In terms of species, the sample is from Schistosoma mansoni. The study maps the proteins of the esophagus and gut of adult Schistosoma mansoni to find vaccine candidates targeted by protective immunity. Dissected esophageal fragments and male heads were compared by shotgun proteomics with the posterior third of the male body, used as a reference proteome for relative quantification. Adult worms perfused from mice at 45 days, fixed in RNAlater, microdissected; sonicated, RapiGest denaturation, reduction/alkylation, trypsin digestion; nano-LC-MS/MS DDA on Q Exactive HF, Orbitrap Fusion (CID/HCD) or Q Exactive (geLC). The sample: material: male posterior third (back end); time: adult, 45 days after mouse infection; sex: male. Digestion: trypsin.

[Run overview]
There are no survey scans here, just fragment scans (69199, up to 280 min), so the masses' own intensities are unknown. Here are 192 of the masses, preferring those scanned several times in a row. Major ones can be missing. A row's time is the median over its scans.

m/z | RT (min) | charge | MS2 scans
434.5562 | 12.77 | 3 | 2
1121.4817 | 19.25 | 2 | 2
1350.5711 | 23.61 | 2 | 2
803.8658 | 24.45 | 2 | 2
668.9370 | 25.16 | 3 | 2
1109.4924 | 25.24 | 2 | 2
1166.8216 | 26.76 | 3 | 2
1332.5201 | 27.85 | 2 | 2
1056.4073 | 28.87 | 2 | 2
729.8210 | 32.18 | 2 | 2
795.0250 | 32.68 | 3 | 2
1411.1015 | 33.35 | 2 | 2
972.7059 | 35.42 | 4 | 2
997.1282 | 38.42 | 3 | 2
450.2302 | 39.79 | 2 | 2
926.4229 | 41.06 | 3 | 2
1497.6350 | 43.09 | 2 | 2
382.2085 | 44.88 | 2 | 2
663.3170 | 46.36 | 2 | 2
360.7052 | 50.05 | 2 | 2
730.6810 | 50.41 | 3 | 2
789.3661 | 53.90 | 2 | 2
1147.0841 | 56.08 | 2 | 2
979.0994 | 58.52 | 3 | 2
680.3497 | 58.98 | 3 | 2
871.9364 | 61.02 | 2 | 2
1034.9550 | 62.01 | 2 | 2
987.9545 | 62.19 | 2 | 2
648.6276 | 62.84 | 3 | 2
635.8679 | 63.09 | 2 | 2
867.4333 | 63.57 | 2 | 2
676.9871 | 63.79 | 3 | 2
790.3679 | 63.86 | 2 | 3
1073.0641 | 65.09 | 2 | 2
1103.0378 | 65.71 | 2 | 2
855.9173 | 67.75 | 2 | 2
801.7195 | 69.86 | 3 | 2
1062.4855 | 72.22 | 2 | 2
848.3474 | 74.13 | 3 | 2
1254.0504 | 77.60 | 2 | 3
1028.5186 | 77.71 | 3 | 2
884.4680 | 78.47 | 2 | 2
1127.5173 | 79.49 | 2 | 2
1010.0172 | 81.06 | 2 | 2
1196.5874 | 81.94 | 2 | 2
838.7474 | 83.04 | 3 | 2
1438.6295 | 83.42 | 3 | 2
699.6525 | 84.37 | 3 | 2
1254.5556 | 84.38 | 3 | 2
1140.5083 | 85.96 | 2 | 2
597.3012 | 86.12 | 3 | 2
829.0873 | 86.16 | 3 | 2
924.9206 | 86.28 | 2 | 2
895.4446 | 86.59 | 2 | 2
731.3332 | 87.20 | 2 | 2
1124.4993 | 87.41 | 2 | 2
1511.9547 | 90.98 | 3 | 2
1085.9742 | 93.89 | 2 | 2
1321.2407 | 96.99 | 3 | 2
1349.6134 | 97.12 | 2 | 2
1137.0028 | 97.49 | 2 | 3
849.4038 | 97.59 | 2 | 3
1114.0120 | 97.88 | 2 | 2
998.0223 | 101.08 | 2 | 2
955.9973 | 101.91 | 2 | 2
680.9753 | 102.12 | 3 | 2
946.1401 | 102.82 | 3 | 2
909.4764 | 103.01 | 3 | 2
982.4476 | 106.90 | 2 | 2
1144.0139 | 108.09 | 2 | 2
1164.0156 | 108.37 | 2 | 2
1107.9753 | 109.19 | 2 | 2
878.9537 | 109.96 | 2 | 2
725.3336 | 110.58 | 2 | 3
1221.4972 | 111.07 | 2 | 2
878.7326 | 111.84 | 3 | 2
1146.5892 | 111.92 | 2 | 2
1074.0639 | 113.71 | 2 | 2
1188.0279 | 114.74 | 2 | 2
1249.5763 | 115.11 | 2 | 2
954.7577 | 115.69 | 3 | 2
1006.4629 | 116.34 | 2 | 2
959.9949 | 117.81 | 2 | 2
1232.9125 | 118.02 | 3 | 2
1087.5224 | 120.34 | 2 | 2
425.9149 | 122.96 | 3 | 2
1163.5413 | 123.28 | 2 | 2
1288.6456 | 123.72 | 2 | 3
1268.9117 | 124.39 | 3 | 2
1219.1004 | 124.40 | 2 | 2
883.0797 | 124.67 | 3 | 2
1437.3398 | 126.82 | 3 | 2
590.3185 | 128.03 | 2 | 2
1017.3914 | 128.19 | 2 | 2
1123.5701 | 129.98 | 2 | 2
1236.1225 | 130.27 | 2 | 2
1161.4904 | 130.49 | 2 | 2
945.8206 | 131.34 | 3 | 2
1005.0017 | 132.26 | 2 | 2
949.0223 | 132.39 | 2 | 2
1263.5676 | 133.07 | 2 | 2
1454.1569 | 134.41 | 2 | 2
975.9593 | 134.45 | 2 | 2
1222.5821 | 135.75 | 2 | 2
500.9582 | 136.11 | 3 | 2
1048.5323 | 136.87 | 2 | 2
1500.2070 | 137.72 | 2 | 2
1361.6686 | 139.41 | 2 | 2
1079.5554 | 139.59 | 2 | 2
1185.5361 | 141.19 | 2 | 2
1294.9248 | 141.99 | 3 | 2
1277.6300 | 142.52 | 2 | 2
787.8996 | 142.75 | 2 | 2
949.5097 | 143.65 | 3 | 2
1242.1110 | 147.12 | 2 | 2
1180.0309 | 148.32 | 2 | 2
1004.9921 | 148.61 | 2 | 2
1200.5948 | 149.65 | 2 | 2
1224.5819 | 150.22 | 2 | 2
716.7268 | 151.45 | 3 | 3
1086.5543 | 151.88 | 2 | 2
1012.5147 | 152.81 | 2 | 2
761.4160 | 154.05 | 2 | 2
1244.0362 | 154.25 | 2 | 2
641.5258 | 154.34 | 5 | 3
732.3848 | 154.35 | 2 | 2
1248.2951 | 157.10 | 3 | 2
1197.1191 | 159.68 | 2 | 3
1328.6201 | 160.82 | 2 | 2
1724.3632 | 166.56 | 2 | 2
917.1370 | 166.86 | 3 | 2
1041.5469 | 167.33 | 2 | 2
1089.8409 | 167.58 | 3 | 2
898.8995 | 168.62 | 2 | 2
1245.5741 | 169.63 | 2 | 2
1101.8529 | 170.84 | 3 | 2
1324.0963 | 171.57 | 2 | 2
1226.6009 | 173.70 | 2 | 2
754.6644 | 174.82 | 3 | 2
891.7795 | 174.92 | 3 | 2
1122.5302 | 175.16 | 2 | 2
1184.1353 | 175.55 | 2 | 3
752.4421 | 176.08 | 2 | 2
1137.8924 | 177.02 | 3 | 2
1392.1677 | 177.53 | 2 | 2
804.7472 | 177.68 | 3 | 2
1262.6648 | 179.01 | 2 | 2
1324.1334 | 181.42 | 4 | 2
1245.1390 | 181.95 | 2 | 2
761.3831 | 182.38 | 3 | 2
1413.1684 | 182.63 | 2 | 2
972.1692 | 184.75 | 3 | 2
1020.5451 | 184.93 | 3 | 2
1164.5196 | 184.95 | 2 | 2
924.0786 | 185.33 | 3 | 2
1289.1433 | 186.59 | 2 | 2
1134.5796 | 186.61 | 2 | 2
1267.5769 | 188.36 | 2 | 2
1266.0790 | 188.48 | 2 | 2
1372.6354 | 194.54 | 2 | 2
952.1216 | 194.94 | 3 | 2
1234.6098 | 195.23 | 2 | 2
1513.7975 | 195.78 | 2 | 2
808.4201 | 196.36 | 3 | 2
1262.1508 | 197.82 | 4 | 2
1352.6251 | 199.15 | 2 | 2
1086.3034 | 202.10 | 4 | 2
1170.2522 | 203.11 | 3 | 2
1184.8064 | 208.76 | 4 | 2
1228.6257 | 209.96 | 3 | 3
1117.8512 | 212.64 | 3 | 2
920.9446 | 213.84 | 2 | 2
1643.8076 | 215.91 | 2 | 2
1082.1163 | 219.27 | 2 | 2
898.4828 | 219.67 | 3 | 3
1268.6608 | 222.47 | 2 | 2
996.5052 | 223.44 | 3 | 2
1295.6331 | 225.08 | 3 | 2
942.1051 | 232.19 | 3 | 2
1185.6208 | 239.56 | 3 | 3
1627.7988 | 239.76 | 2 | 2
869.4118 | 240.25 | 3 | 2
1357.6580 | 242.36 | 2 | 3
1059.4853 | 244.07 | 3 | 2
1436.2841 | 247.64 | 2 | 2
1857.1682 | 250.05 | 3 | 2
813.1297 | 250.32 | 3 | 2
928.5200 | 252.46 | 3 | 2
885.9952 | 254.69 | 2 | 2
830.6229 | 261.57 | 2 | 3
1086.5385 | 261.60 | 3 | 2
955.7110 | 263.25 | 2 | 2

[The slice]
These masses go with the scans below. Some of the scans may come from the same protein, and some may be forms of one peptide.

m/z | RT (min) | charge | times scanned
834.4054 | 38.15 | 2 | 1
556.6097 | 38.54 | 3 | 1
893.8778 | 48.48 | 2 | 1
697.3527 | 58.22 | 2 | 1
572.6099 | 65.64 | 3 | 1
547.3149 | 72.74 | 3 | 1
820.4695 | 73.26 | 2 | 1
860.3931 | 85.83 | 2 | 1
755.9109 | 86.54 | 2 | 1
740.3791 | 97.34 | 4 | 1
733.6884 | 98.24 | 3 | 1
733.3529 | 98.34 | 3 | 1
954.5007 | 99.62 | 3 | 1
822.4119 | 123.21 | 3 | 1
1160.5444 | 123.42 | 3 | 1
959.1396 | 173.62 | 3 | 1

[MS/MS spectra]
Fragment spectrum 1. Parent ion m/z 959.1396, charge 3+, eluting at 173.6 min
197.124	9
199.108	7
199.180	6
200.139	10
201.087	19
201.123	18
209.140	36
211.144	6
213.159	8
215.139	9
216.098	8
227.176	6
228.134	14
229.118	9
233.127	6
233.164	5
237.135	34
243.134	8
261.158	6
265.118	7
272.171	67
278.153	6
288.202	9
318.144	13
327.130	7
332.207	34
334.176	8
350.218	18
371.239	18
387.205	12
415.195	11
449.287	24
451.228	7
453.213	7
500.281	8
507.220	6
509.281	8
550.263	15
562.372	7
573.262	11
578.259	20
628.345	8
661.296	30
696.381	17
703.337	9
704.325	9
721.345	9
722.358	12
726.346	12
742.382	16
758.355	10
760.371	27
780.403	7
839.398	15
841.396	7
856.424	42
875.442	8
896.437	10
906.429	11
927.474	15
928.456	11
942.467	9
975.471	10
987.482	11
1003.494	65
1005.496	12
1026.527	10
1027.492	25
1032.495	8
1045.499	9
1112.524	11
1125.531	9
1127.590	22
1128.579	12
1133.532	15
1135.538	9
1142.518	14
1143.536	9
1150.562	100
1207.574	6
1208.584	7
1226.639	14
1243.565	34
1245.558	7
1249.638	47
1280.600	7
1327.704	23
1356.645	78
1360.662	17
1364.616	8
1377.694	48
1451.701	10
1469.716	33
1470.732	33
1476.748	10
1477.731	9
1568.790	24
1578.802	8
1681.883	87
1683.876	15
ID: VAYTANTPGPYYTVQVFFNNQEVPR
Match confidence: 0.99
Protein: Filamin (A0A3Q0KB95)
Fragment assignments: 272.171 is y2, 318.144 is internal GPY, 334.176 is b3, 371.239 is y3, 415.195 is internal PGPY, 500.281 is y4, 578.259 is internal PGPYY, 628.345 is y5, 703.337 is b7-H2O, 704.325 is b7-NH3, 721.345 is b7, 742.382 is y6, 780.403 is y13-H2O^2, 839.398 is y7-NH3, 856.424 is y7, 1003.494 is y8, 1133.532 is y9-NH3, 1135.538 is b11, 1150.562 is y9, 1249.638 is y10, 1280.600 is b12-H2O, 1360.662 is y11-NH3, 1377.694 is y11, 1476.748 is y12

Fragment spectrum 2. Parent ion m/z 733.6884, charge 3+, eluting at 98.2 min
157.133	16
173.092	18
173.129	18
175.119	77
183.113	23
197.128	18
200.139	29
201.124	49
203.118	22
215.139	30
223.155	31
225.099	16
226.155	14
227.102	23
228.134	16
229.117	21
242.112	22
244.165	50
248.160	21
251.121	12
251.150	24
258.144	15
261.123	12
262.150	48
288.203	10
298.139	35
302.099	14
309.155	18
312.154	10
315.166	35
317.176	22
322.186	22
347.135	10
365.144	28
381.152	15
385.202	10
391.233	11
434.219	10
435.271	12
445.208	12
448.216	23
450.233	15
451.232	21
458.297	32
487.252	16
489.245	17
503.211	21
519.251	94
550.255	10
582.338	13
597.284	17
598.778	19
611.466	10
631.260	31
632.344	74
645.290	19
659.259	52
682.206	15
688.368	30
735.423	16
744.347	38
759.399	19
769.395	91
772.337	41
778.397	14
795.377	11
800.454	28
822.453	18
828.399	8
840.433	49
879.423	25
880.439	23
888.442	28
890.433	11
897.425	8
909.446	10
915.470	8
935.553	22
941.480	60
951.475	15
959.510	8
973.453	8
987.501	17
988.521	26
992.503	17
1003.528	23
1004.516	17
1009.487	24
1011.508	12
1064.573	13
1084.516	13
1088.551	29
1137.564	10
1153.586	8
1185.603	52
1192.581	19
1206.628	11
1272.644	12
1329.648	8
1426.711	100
ID: FMENHIPGSPFTAHIAGESR selected as M+1
Match confidence: 0.99
Protein: Filamin (A0A3Q0KB95)
Fragment assignments: 175.119 is y1, 242.112 is internal PGS, 251.121 is a2, 262.150 is y2, 322.186 is internal AHI, 381.152 is internal ENH, 385.202 is y7^2, 448.216 is y4, 519.251 is y5, 632.344 is y6, 659.259 is b5, 744.347 is a6, 769.395 is y7, 772.337 is b6, 840.433 is y8, 941.480 is y9, 951.475 is y18-H2O^2, 1088.551 is y10, 1185.603 is y11, 1272.644 is y12, 1329.648 is y13, 1426.711 is y14

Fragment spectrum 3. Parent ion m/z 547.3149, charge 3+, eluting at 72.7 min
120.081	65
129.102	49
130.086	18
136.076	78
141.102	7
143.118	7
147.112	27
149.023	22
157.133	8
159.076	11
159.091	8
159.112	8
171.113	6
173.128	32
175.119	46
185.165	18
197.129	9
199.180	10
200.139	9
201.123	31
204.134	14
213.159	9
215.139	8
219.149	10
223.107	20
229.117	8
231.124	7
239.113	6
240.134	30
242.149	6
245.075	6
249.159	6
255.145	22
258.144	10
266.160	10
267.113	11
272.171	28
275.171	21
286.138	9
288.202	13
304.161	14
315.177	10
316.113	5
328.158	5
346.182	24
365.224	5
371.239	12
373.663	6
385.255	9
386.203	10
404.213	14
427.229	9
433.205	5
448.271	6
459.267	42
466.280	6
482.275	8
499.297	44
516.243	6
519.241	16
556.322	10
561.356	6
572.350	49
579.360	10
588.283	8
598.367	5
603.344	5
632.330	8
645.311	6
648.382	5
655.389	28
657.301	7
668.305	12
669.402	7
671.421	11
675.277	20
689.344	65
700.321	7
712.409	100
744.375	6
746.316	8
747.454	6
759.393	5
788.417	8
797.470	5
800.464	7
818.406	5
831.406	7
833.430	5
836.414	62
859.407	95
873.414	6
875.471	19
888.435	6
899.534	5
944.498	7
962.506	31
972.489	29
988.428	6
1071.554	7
ID: KHTVLVSYGGVNIPR
Match confidence: 0.99
Protein: Filamin (A0A3Q0KB95)
Fragment assignments: 136.076 is Imm-Y, 175.119 is y1, 255.145 is y2-NH3, 266.160 is b2, 272.171 is y2, 385.255 is y3, 466.280 is b4, 482.275 is y4-NH3, 499.297 is y4, 579.360 is b5, 598.367 is y5, 655.389 is y6, 712.409 is y7, 747.454 is b7-H2O, 875.471 is y8, 944.498 is y9-H2O, 962.506 is y9

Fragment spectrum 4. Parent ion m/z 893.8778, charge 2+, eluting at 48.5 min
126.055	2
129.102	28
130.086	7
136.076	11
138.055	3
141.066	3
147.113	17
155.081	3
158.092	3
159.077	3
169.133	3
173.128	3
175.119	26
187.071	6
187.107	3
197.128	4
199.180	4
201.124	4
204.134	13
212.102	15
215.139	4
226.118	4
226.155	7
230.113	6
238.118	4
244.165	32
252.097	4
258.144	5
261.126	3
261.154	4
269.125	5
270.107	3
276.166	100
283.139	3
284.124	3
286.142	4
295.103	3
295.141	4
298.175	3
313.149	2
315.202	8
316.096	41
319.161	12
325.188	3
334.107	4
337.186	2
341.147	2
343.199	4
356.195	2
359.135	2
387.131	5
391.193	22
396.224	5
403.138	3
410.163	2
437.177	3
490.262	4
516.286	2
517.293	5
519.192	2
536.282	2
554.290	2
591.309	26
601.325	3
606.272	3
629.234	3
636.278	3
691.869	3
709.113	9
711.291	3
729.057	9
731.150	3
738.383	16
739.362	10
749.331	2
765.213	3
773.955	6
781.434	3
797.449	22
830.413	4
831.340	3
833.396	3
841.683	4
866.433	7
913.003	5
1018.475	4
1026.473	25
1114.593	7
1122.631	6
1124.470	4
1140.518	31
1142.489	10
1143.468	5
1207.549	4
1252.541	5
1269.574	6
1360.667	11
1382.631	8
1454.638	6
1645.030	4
ID: EGM[+15.9949]ANQNC[+57.0215]QFTVDTR
Match confidence: 0.99
Protein: Filamin (A0A3Q0KB95)
Fragment assignments: 158.092 is y1-NH3, 159.077 is a2, 173.128 is internal TV-CO, 175.119 is y1, 187.071 is b2, 201.124 is internal TV, 270.107 is b3-CH4SO, 276.166 is y2, 316.096 is b3-H2O, 334.107 is b3, 341.147 is b4-CH4SO, 387.131 is b4-H2O, 391.193 is y3, 403.138 is internal QNC[+57.0215], 490.262 is y4, 519.192 is b5, 591.309 is y5, 629.234 is b6-H2O, 738.383 is y6, 866.433 is y7, 1026.473 is y8, 1140.518 is y9, 1382.631 is y11

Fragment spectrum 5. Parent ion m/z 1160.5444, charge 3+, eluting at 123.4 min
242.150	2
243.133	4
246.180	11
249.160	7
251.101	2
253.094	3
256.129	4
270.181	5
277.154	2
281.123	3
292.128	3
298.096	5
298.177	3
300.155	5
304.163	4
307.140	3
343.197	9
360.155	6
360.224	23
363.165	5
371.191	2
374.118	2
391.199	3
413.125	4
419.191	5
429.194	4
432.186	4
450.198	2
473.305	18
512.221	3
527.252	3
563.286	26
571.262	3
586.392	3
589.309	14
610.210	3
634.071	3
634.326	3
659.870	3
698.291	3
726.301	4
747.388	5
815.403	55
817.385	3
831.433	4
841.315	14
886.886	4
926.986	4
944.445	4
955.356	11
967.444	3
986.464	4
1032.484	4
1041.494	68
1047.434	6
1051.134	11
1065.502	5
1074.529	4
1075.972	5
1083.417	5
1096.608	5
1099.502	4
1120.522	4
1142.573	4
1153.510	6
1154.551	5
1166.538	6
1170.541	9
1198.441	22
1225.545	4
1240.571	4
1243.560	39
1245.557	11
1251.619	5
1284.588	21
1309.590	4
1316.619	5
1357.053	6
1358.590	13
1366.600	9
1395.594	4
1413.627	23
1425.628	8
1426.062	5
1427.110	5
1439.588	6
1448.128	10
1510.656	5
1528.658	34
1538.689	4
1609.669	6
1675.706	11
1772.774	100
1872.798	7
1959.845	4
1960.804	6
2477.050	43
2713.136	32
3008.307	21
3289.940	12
ID: ADIEC[+57.0215]HDNQDGTC[+57.0215]LVTYRPTEPGTYIINVK
Match confidence: 0.90
Protein: Filamin (A0A3Q0KB95)
Fragment assignments: 246.180 is y2, 300.155 is b3, 343.197 is y3-NH3, 360.224 is y3, 429.194 is b4, 473.305 is y4, 586.392 is y5, 841.315 is b7, 955.356 is b8, 1083.417 is b9, 1154.551 is precursor-H2O^3, 1198.441 is b10, 2713.136 is b24-H2O

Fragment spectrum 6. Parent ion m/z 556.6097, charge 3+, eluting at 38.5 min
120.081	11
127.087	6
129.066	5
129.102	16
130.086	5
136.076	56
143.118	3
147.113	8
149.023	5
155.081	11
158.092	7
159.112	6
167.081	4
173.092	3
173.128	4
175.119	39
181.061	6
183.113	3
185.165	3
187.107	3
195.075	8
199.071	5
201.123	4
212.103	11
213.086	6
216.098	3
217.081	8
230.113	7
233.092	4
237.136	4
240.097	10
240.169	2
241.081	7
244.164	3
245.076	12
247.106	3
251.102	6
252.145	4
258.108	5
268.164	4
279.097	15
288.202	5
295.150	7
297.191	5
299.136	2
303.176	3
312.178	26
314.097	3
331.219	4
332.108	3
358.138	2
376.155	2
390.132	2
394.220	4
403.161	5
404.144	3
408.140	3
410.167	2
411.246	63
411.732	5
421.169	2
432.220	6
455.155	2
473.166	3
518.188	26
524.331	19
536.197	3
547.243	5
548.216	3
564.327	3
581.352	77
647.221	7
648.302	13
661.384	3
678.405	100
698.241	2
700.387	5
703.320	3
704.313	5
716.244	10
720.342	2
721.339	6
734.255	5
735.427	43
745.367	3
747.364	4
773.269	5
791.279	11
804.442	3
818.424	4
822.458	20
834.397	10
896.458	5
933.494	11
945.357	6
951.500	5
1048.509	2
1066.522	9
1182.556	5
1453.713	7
ID: QAGHGNVGISVTDEAGR
Match confidence: 0.90
Protein: Filamin (A0A3Q0KB95)
Fragment assignments: 158.092 is y1-NH3, 175.119 is y1, 240.097 is b3-NH3, 303.176 is y3, 432.220 is y4, 547.243 is y5, 548.216 is b6-NH3, 648.302 is y6, 703.320 is b8-H2O, 704.313 is b8-NH3, 721.339 is b8, 747.364 is y7, 834.397 is y8

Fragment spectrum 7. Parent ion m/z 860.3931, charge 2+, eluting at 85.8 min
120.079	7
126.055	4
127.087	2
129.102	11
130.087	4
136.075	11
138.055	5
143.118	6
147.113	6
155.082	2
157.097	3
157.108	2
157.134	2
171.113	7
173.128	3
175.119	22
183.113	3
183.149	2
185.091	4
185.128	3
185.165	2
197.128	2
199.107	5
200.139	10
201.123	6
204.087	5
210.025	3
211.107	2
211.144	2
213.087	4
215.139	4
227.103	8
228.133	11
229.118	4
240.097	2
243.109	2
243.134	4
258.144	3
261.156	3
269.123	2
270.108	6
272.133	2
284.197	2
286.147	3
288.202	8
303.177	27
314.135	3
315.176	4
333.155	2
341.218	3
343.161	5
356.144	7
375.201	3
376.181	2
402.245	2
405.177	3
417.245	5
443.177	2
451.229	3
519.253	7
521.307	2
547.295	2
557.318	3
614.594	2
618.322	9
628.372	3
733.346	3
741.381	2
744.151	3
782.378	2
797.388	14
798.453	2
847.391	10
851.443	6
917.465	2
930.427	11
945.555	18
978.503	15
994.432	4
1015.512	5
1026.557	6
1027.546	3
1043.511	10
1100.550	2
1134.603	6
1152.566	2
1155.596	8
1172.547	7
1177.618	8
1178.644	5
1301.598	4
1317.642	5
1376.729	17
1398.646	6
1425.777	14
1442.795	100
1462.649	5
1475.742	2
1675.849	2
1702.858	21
ID: AVSPEELM[+15.9949]NDVTDQR
Match confidence: 0.99
Protein: Filamin (A0A3Q0KB95)
Fragment assignments: 143.118 is a2, 157.108 is y1-H2O, 171.113 is b2, 175.119 is y1, 258.144 is b3, 286.147 is y2-NH3, 303.177 is y2, 519.253 is y4, 618.322 is y5, 733.346 is y6, 847.391 is y7, 930.427 is y8-CH4SO, 994.432 is y8, 1043.511 is y9-CH4SO, 1172.547 is y10-CH4SO, 1301.598 is y11-CH4SO, 1398.646 is y12-CH4SO, 1462.649 is y12
Probable co-eluting peptide: NLDIERPTYTNLNR (2+), giving 228.133 is b2, 343.161 is b3, 402.245 is y3, 978.503 is y8, 1134.603 is y9, 1317.642 is b11, 1376.729 is y11

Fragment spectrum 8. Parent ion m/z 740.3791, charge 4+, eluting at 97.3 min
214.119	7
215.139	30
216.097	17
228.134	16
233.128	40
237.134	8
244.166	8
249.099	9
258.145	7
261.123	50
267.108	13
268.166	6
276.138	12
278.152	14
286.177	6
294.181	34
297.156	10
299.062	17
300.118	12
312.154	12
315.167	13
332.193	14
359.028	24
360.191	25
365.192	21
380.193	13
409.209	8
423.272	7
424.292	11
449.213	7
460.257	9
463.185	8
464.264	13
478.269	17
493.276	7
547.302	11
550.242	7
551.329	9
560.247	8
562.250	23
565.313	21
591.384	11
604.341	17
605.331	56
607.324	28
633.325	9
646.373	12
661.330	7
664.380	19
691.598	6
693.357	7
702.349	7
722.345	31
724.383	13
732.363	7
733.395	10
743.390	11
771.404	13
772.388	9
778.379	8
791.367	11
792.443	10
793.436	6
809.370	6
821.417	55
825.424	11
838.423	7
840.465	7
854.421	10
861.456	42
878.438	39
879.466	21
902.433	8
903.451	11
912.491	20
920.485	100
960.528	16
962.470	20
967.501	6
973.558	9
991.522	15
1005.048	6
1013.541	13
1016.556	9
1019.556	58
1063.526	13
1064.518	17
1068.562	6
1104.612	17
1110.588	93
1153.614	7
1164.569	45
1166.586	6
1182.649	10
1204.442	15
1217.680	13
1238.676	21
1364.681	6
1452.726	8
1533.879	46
ID: VQHVTVQSVQSVQSSTVTTGYHPVDFK
Match confidence: 0.99
Protein: Filamin (A0A3Q0KB95)
Fragment assignments: 228.134 is b2, 294.181 is y2, 297.156 is internal VQS-H2O, 312.154 is internal PVD, 315.167 is internal VQS, 365.192 is b3, 409.209 is y3, 449.213 is internal HPVD, 464.264 is b4, 547.302 is b5-H2O, 565.313 is b5, 605.331 is y5, 646.373 is b6-H2O, 664.380 is b6, 724.383 is y6-H2O, 792.443 is b7, 861.456 is b8-H2O, 879.466 is b8, 960.528 is b9-H2O, 962.470 is y8, 1063.526 is y9, 1164.569 is y10, 1364.681 is y12

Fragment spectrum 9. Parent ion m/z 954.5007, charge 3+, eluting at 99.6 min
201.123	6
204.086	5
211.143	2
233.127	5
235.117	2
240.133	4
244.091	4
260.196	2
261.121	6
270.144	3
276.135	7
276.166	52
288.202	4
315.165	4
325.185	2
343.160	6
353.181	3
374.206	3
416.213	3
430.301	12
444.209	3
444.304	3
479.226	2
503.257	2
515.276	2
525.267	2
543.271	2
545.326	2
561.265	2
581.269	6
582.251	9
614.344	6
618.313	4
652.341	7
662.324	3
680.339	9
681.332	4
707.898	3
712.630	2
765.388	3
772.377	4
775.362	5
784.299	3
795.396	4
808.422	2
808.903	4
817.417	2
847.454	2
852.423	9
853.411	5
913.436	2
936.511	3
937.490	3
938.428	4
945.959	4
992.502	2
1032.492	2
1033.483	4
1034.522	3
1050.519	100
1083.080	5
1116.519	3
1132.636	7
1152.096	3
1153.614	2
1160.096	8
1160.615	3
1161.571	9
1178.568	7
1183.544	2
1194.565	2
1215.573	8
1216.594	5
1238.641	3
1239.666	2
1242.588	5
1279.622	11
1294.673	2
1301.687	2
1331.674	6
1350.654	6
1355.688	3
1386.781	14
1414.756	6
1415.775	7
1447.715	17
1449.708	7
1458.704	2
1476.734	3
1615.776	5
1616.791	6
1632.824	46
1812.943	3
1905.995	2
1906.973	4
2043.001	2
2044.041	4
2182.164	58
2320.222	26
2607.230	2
ID: VTGEGVHPTRPLGLPATQPTSFQVDTR
Match confidence: 0.99
Protein: Filamin (A0A3Q0KB95)
Fragment assignments: 201.123 is b2, 211.143 is internal PL, 235.117 is internal HP, 240.133 is b3-H2O, 244.091 is internal GEG, 270.144 is internal PAT, 276.135 is internal FQ, 276.166 is y2, 343.160 is internal QVD, 416.213 is a5, 444.209 is b5, 525.267 is b6-H2O, 543.271 is b6, 561.265 is internal PTSFQ, 581.269 is y10-NH3^2, 618.313 is y5, 652.341 is a7, 662.324 is b7-H2O, 680.339 is b7, 707.898 is b14^2, 765.388 is y6, 772.377 is y14-NH3^2, 852.423 is y7, 1032.492 is y9-H2O, 1033.483 is y9-NH3, 1034.522 is b10, 1050.519 is y9, 1083.080 is y20-NH3^2, 1160.096 is y21^2, 1161.571 is y10-NH3, 1178.568 is y10, 1279.622 is y11, 1301.687 is b13, 1350.654 is y12, 1386.781 is a14, 1414.756 is b14, 1447.715 is y13, 2182.164 is y20

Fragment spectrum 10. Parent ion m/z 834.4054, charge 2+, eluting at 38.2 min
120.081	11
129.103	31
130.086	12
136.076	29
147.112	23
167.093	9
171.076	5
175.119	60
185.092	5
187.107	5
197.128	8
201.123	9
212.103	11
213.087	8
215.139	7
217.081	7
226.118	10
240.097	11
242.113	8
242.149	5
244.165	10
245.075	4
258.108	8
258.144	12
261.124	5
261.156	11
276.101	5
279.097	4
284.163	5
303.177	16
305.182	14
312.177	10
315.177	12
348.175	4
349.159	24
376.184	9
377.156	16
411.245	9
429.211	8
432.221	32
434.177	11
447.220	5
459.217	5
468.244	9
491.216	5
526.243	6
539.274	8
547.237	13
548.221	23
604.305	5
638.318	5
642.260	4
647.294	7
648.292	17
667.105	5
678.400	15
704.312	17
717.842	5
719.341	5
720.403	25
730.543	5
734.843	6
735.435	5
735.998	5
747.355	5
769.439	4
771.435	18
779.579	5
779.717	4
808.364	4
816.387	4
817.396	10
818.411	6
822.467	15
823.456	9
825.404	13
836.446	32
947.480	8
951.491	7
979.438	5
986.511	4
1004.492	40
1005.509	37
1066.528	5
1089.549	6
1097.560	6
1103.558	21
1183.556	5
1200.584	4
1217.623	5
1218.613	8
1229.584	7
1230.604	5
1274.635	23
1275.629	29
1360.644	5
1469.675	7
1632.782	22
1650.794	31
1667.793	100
Same neutral mass as scan 6, at another charge and at about the same time. Recurring here: that scan's y1, y3, y4, y5, y6 and y7.
ID: QAGHGNVGISVTDEAGR
Match confidence: 0.99
Protein: Filamin (A0A3Q0KB95)
Fragment assignments: 175.119 is y1, 240.097 is b3-NH3, 258.108 is internal EAG, 258.144 is internal GIS, 303.177 is y3, 377.156 is b4-NH3, 432.221 is y4, 434.177 is b5-NH3, 547.237 is y5, 548.221 is b6-NH3, 647.294 is b7-NH3, 648.292 is y6, 704.312 is b8-NH3, 747.355 is y7, 816.387 is y8-H2O, 817.396 is b9-NH3, 825.404 is precursor-H2O^2, 947.480 is y9, 1004.492 is y10, 1103.558 is y11, 1200.584 is y12-NH3, 1217.623 is y12, 1274.635 is y13, 1275.629 is y13+i

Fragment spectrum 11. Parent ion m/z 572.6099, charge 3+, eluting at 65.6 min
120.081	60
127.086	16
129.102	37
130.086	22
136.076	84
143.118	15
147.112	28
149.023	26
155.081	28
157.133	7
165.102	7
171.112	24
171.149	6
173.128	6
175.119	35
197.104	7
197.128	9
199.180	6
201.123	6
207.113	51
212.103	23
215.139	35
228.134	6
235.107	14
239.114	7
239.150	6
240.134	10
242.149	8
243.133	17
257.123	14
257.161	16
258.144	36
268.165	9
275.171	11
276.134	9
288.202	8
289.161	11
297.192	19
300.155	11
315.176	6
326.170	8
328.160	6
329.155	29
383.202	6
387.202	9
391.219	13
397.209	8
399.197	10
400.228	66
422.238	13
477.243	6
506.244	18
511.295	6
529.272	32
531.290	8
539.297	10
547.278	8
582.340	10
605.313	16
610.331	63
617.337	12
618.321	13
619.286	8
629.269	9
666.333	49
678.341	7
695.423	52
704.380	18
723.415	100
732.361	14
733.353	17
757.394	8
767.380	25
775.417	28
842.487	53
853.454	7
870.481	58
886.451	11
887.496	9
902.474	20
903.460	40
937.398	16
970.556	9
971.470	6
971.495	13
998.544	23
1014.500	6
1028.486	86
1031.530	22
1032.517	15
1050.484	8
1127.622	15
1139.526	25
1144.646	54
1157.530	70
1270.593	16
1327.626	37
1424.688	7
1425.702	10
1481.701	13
ID: AYGPGLEGGFTHEPQR
Match confidence: 0.99
Protein: Filamin (A0A3Q0KB95)
Fragment assignments: 120.081 is Imm-F, 136.076 is Imm-Y, 175.119 is y1, 207.113 is a2, 212.103 is internal GPG, 235.107 is b2, 268.165 is internal PGL, 300.155 is internal GLE, 383.202 is y3-NH3, 397.209 is internal PGLE, 400.228 is y3, 529.272 is y4, 666.333 is y5, 732.361 is y14-H2O^2, 767.380 is y6, 971.470 is y8, 1028.486 is y9, 1050.484 is b11, 1139.526 is y10-H2O, 1157.530 is y10, 1270.593 is y11, 1327.626 is y12, 1424.688 is y13, 1425.702 is y13+i, 1481.701 is y14
Probable co-eluting peptide: GRDPIALFQK (2+), giving 147.112 is y1, 275.171 is y2, 329.155 is b3, 422.238 is y3, 610.331 is b6, 723.415 is b7, 870.481 is b8, 998.544 is b9

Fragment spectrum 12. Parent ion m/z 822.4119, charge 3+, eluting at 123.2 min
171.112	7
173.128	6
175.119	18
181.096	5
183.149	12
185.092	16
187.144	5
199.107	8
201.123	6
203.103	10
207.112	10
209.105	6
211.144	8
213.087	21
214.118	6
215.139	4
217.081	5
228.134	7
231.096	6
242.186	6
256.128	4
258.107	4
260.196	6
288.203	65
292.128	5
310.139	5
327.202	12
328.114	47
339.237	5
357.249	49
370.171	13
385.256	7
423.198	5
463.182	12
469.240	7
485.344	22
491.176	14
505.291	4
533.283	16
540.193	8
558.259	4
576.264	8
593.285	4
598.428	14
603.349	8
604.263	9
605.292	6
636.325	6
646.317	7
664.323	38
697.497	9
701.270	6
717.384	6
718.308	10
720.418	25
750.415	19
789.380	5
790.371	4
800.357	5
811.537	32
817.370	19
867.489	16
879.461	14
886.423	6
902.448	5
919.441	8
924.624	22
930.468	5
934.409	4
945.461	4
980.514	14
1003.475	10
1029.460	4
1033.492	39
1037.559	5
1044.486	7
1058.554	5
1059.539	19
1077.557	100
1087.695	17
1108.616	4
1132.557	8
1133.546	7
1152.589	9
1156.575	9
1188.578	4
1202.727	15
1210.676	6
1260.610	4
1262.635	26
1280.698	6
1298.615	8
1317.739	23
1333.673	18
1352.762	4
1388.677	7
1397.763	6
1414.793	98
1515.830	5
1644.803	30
ID: AHGPGIMPTGNVAGQPTEFTVDIR
Match confidence: 0.99
Protein: Filamin (A0A3Q0KB95)
Fragment assignments: 175.119 is y1, 209.105 is b2, 228.134 is internal VAG, 256.128 is internal PTG, 288.203 is y2, 370.171 is internal PTGN, 469.240 is internal PTGNV, 505.291 is a6, 533.283 is b6, 576.264 is internal PTEFT, 603.349 is y5, 636.325 is a7, 646.317 is b7-H2O, 664.323 is b7, 750.415 is y6, 879.461 is y7, 919.441 is b10, 980.514 is y8, 1033.492 is b11, 1059.539 is y9-H2O, 1077.557 is y9, 1132.557 is b12, 1188.578 is y10-NH3, 1260.610 is b14, 1262.635 is y11, 1333.673 is y12, 1388.677 is b15
Probable co-eluting peptide: ETPDDYLNVLKPIK (2+), giving 231.096 is b2, 260.196 is y2, 357.249 is y3, 485.344 is y4, 598.428 is y5, 697.497 is y6, 811.537 is y7, 924.624 is y8, 1087.695 is y9, 1317.739 is y11, 1414.793 is y12

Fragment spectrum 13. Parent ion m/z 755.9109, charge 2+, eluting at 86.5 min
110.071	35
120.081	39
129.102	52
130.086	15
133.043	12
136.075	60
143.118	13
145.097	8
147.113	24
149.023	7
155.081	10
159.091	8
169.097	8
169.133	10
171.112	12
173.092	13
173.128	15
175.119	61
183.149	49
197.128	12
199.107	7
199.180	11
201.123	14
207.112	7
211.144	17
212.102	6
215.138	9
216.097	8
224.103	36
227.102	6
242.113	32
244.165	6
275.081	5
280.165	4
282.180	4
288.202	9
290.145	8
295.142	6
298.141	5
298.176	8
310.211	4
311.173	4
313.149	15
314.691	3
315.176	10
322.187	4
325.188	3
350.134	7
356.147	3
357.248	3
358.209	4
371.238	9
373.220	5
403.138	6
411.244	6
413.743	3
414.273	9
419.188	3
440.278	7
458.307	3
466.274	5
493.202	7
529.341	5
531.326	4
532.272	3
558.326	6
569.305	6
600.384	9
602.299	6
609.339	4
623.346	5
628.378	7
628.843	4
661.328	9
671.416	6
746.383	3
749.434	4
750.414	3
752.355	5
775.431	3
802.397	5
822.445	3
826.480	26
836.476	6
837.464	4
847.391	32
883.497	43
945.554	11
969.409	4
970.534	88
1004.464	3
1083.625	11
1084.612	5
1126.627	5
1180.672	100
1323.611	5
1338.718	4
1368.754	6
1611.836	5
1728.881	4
ID: ATSAPISGPEAAALVR
Match confidence: 0.99
Protein: Filamin (A0A3Q0KB95)
Fragment assignments: 145.097 is a2, 155.081 is b2-H2O, 173.092 is b2, 175.119 is y1, 242.113 is b3-H2O, 280.165 is internal PIS-H2O, 282.180 is internal API, 298.141 is internal PEA, 298.176 is internal PIS, 313.149 is b4-H2O, 413.743 is y8^2, 458.307 is y4, 529.341 is y5, 600.384 is y6, 826.480 is y8, 883.497 is y9, 970.534 is y10, 1083.625 is y11, 1180.672 is y12, 1338.718 is y14

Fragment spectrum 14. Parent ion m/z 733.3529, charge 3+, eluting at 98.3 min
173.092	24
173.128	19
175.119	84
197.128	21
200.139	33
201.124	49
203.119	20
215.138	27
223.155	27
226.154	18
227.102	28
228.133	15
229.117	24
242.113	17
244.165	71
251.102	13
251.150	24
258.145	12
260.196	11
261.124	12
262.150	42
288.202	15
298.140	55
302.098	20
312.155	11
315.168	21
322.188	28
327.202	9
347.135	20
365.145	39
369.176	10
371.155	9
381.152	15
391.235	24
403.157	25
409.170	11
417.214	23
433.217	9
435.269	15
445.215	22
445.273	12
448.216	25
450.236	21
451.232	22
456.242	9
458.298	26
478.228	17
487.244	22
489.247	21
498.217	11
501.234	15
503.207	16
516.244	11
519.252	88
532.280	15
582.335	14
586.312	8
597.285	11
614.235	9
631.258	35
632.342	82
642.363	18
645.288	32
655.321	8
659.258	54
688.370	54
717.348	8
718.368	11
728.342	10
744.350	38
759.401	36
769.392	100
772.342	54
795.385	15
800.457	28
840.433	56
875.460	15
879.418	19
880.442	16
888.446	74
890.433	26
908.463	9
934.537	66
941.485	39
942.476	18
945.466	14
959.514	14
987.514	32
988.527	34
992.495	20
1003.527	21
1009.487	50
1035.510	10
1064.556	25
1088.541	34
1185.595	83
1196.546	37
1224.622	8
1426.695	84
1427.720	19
ID: FMENHIPGSPFTAHIAGESR
Match confidence: 0.99
Protein: Filamin (A0A3Q0KB95)
Fragment assignments: 175.119 is y1, 242.113 is internal PGS, 262.150 is y2, 322.188 is internal AHI, 381.152 is internal ENH, 417.214 is internal PFTA, 448.216 is y4, 498.217 is b9-H2O^2, 501.234 is y5-H2O, 519.252 is y5, 632.342 is y6, 659.258 is b5, 744.350 is a6, 769.392 is y7, 772.342 is b6, 840.433 is y8, 941.485 is y9, 1088.541 is y10, 1185.595 is y11, 1426.695 is y14
Probable co-eluting peptide: YSNLVEAPEAFPK (2+), giving 244.165 is y2, 251.102 is b2, 365.145 is b3, 391.235 is y3, 478.228 is b4, 759.401 is y7, 888.446 is y8, 987.514 is y9

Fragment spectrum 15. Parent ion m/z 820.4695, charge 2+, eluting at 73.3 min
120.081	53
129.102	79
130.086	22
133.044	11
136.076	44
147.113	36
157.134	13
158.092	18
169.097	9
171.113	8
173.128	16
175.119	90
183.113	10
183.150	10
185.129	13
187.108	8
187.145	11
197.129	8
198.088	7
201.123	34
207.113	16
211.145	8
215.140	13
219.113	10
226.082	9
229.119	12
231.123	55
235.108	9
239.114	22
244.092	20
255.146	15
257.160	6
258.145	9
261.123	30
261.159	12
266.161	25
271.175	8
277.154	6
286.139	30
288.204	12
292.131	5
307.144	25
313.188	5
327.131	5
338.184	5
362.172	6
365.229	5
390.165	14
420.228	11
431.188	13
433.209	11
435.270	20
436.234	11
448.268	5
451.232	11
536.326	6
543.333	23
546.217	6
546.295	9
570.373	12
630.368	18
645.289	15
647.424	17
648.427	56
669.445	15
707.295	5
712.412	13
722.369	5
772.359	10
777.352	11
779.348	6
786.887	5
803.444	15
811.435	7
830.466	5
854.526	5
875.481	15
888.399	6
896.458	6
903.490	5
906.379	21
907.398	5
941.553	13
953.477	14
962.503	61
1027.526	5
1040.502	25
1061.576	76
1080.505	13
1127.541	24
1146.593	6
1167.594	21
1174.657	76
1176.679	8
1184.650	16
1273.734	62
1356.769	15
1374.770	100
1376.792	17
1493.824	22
The same neutral mass as scan 3, in a different charge state. Recurring here: scan 3's b2, y1, y7, y8 and y9.
ID: KHTVLVSYGGVNIPR
Match confidence: 0.99
Protein: Filamin (A0A3Q0KB95)
Fragment assignments: 136.076 is Imm-Y, 158.092 is y1-NH3, 175.119 is y1, 255.146 is y2-NH3, 266.161 is b2, 338.184 is internal HTV, 448.268 is b4-H2O, 712.412 is y7, 875.481 is y8, 962.503 is y9, 1061.576 is y10, 1174.657 is y11, 1273.734 is y12, 1356.769 is y13-H2O, 1374.770 is y13, 1493.824 is y14-H2O

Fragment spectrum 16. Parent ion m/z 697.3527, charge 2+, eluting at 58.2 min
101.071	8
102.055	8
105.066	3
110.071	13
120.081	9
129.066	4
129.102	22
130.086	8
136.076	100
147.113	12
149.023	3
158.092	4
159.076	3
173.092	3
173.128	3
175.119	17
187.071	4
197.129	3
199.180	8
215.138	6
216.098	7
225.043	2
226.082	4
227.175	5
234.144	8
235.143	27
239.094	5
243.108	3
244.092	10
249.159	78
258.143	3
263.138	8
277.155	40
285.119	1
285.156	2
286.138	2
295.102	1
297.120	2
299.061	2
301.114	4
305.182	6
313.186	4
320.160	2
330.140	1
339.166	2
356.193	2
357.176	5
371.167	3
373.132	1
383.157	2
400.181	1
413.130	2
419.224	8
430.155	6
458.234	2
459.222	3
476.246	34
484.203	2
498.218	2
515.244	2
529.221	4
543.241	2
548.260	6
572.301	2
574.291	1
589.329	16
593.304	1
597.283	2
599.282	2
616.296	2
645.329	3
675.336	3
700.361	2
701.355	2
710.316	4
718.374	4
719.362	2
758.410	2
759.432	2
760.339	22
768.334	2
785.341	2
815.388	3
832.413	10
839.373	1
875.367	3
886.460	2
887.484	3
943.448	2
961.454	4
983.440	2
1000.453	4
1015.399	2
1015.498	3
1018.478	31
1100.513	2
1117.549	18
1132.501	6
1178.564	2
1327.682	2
ID: IYVGENEIGNASK
Match confidence: 0.99
Protein: Filamin (A0A3Q0KB95)
Fragment assignments: 102.055 is Imm-E, 129.102 is y1-H2O, 130.086 is y1-NH3, 136.076 is Imm-Y, 147.113 is y1, 159.076 is internal AS, 187.071 is internal GE, 216.098 is internal EN-CO, 226.082 is internal EN-H2O, 234.144 is y2, 235.143 is internal YV-CO, 243.108 is internal GNA, 244.092 is internal EN, 249.159 is a2, 263.138 is internal YV, 277.155 is b2, 285.156 is internal IGN, 286.138 is internal VGE, 301.114 is internal GEN, 305.182 is y3, 320.160 is internal YVG, 330.140 is internal GNAS, 339.166 is internal NEI-H2O, 356.193 is internal IGNA, 357.176 is internal NEI, 373.132 is internal ENE, 400.181 is internal VGEN, 419.224 is y4, 430.155 is internal GENE, 458.234 is y5-H2O, 459.222 is y5-NH3, 476.246 is y5, 572.301 is y6-NH3, 589.329 is y6, 700.361 is y7-H2O, 718.374 is y7, 815.388 is y8-NH3, 832.413 is y8, 943.448 is y9-H2O, 961.454 is y9, 1018.478 is y10, 1100.513 is y11-NH3, 1117.549 is y11

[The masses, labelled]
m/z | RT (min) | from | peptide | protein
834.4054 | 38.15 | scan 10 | QAGHGNVGISVTDEAGR | Filamin (A0A3Q0KB95)
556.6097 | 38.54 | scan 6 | QAGHGNVGISVTDEAGR | Filamin (A0A3Q0KB95)
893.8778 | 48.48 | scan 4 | EGM[+15.9949]ANQNC[+57.0215]QFTVDTR | Filamin (A0A3Q0KB95)
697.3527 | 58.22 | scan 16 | IYVGENEIGNASK | Filamin (A0A3Q0KB95)
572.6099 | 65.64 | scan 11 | AYGPGLEGGFTHEPQR | Filamin (A0A3Q0KB95)
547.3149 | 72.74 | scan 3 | KHTVLVSYGGVNIPR | Filamin (A0A3Q0KB95)
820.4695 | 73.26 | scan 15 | KHTVLVSYGGVNIPR | Filamin (A0A3Q0KB95)
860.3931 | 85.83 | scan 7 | AVSPEELM[+15.9949]NDVTDQR | Filamin (A0A3Q0KB95)
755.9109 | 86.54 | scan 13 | ATSAPISGPEAAALVR | Filamin (A0A3Q0KB95)
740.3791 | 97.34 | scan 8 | VQHVTVQSVQSVQSSTVTTGYHPVDFK | Filamin (A0A3Q0KB95)
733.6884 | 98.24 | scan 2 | FMENHIPGSPFTAHIAGESR selected as M+1 | Filamin (A0A3Q0KB95)
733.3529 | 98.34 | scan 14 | FMENHIPGSPFTAHIAGESR | Filamin (A0A3Q0KB95)
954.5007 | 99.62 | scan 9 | VTGEGVHPTRPLGLPATQPTSFQVDTR | Filamin (A0A3Q0KB95)
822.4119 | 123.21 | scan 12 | AHGPGIMPTGNVAGQPTEFTVDIR | Filamin (A0A3Q0KB95)
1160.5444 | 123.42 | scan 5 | ADIEC[+57.0215]HDNQDGTC[+57.0215]LVTYRPTEPGTYIINVK | Filamin (A0A3Q0KB95)
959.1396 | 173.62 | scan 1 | VAYTANTPGPYYTVQVFFNNQEVPR | Filamin (A0A3Q0KB95)

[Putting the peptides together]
- Scans 1, 2, 3, 4, 5, 6, 7, 8, 9, 10, 11, 12, 13, 14, 15 and 16: 13 peptides of Filamin (A0A3Q0KB95). These scans cover residues 700-723, 766-780, 820-836, 852-876, 1001-1016, 1214-1229, 1406-1432, 1590-1631, 1775-1794, 1873-1885, 1895-1909 and 1926-1955 of its 2483 residues.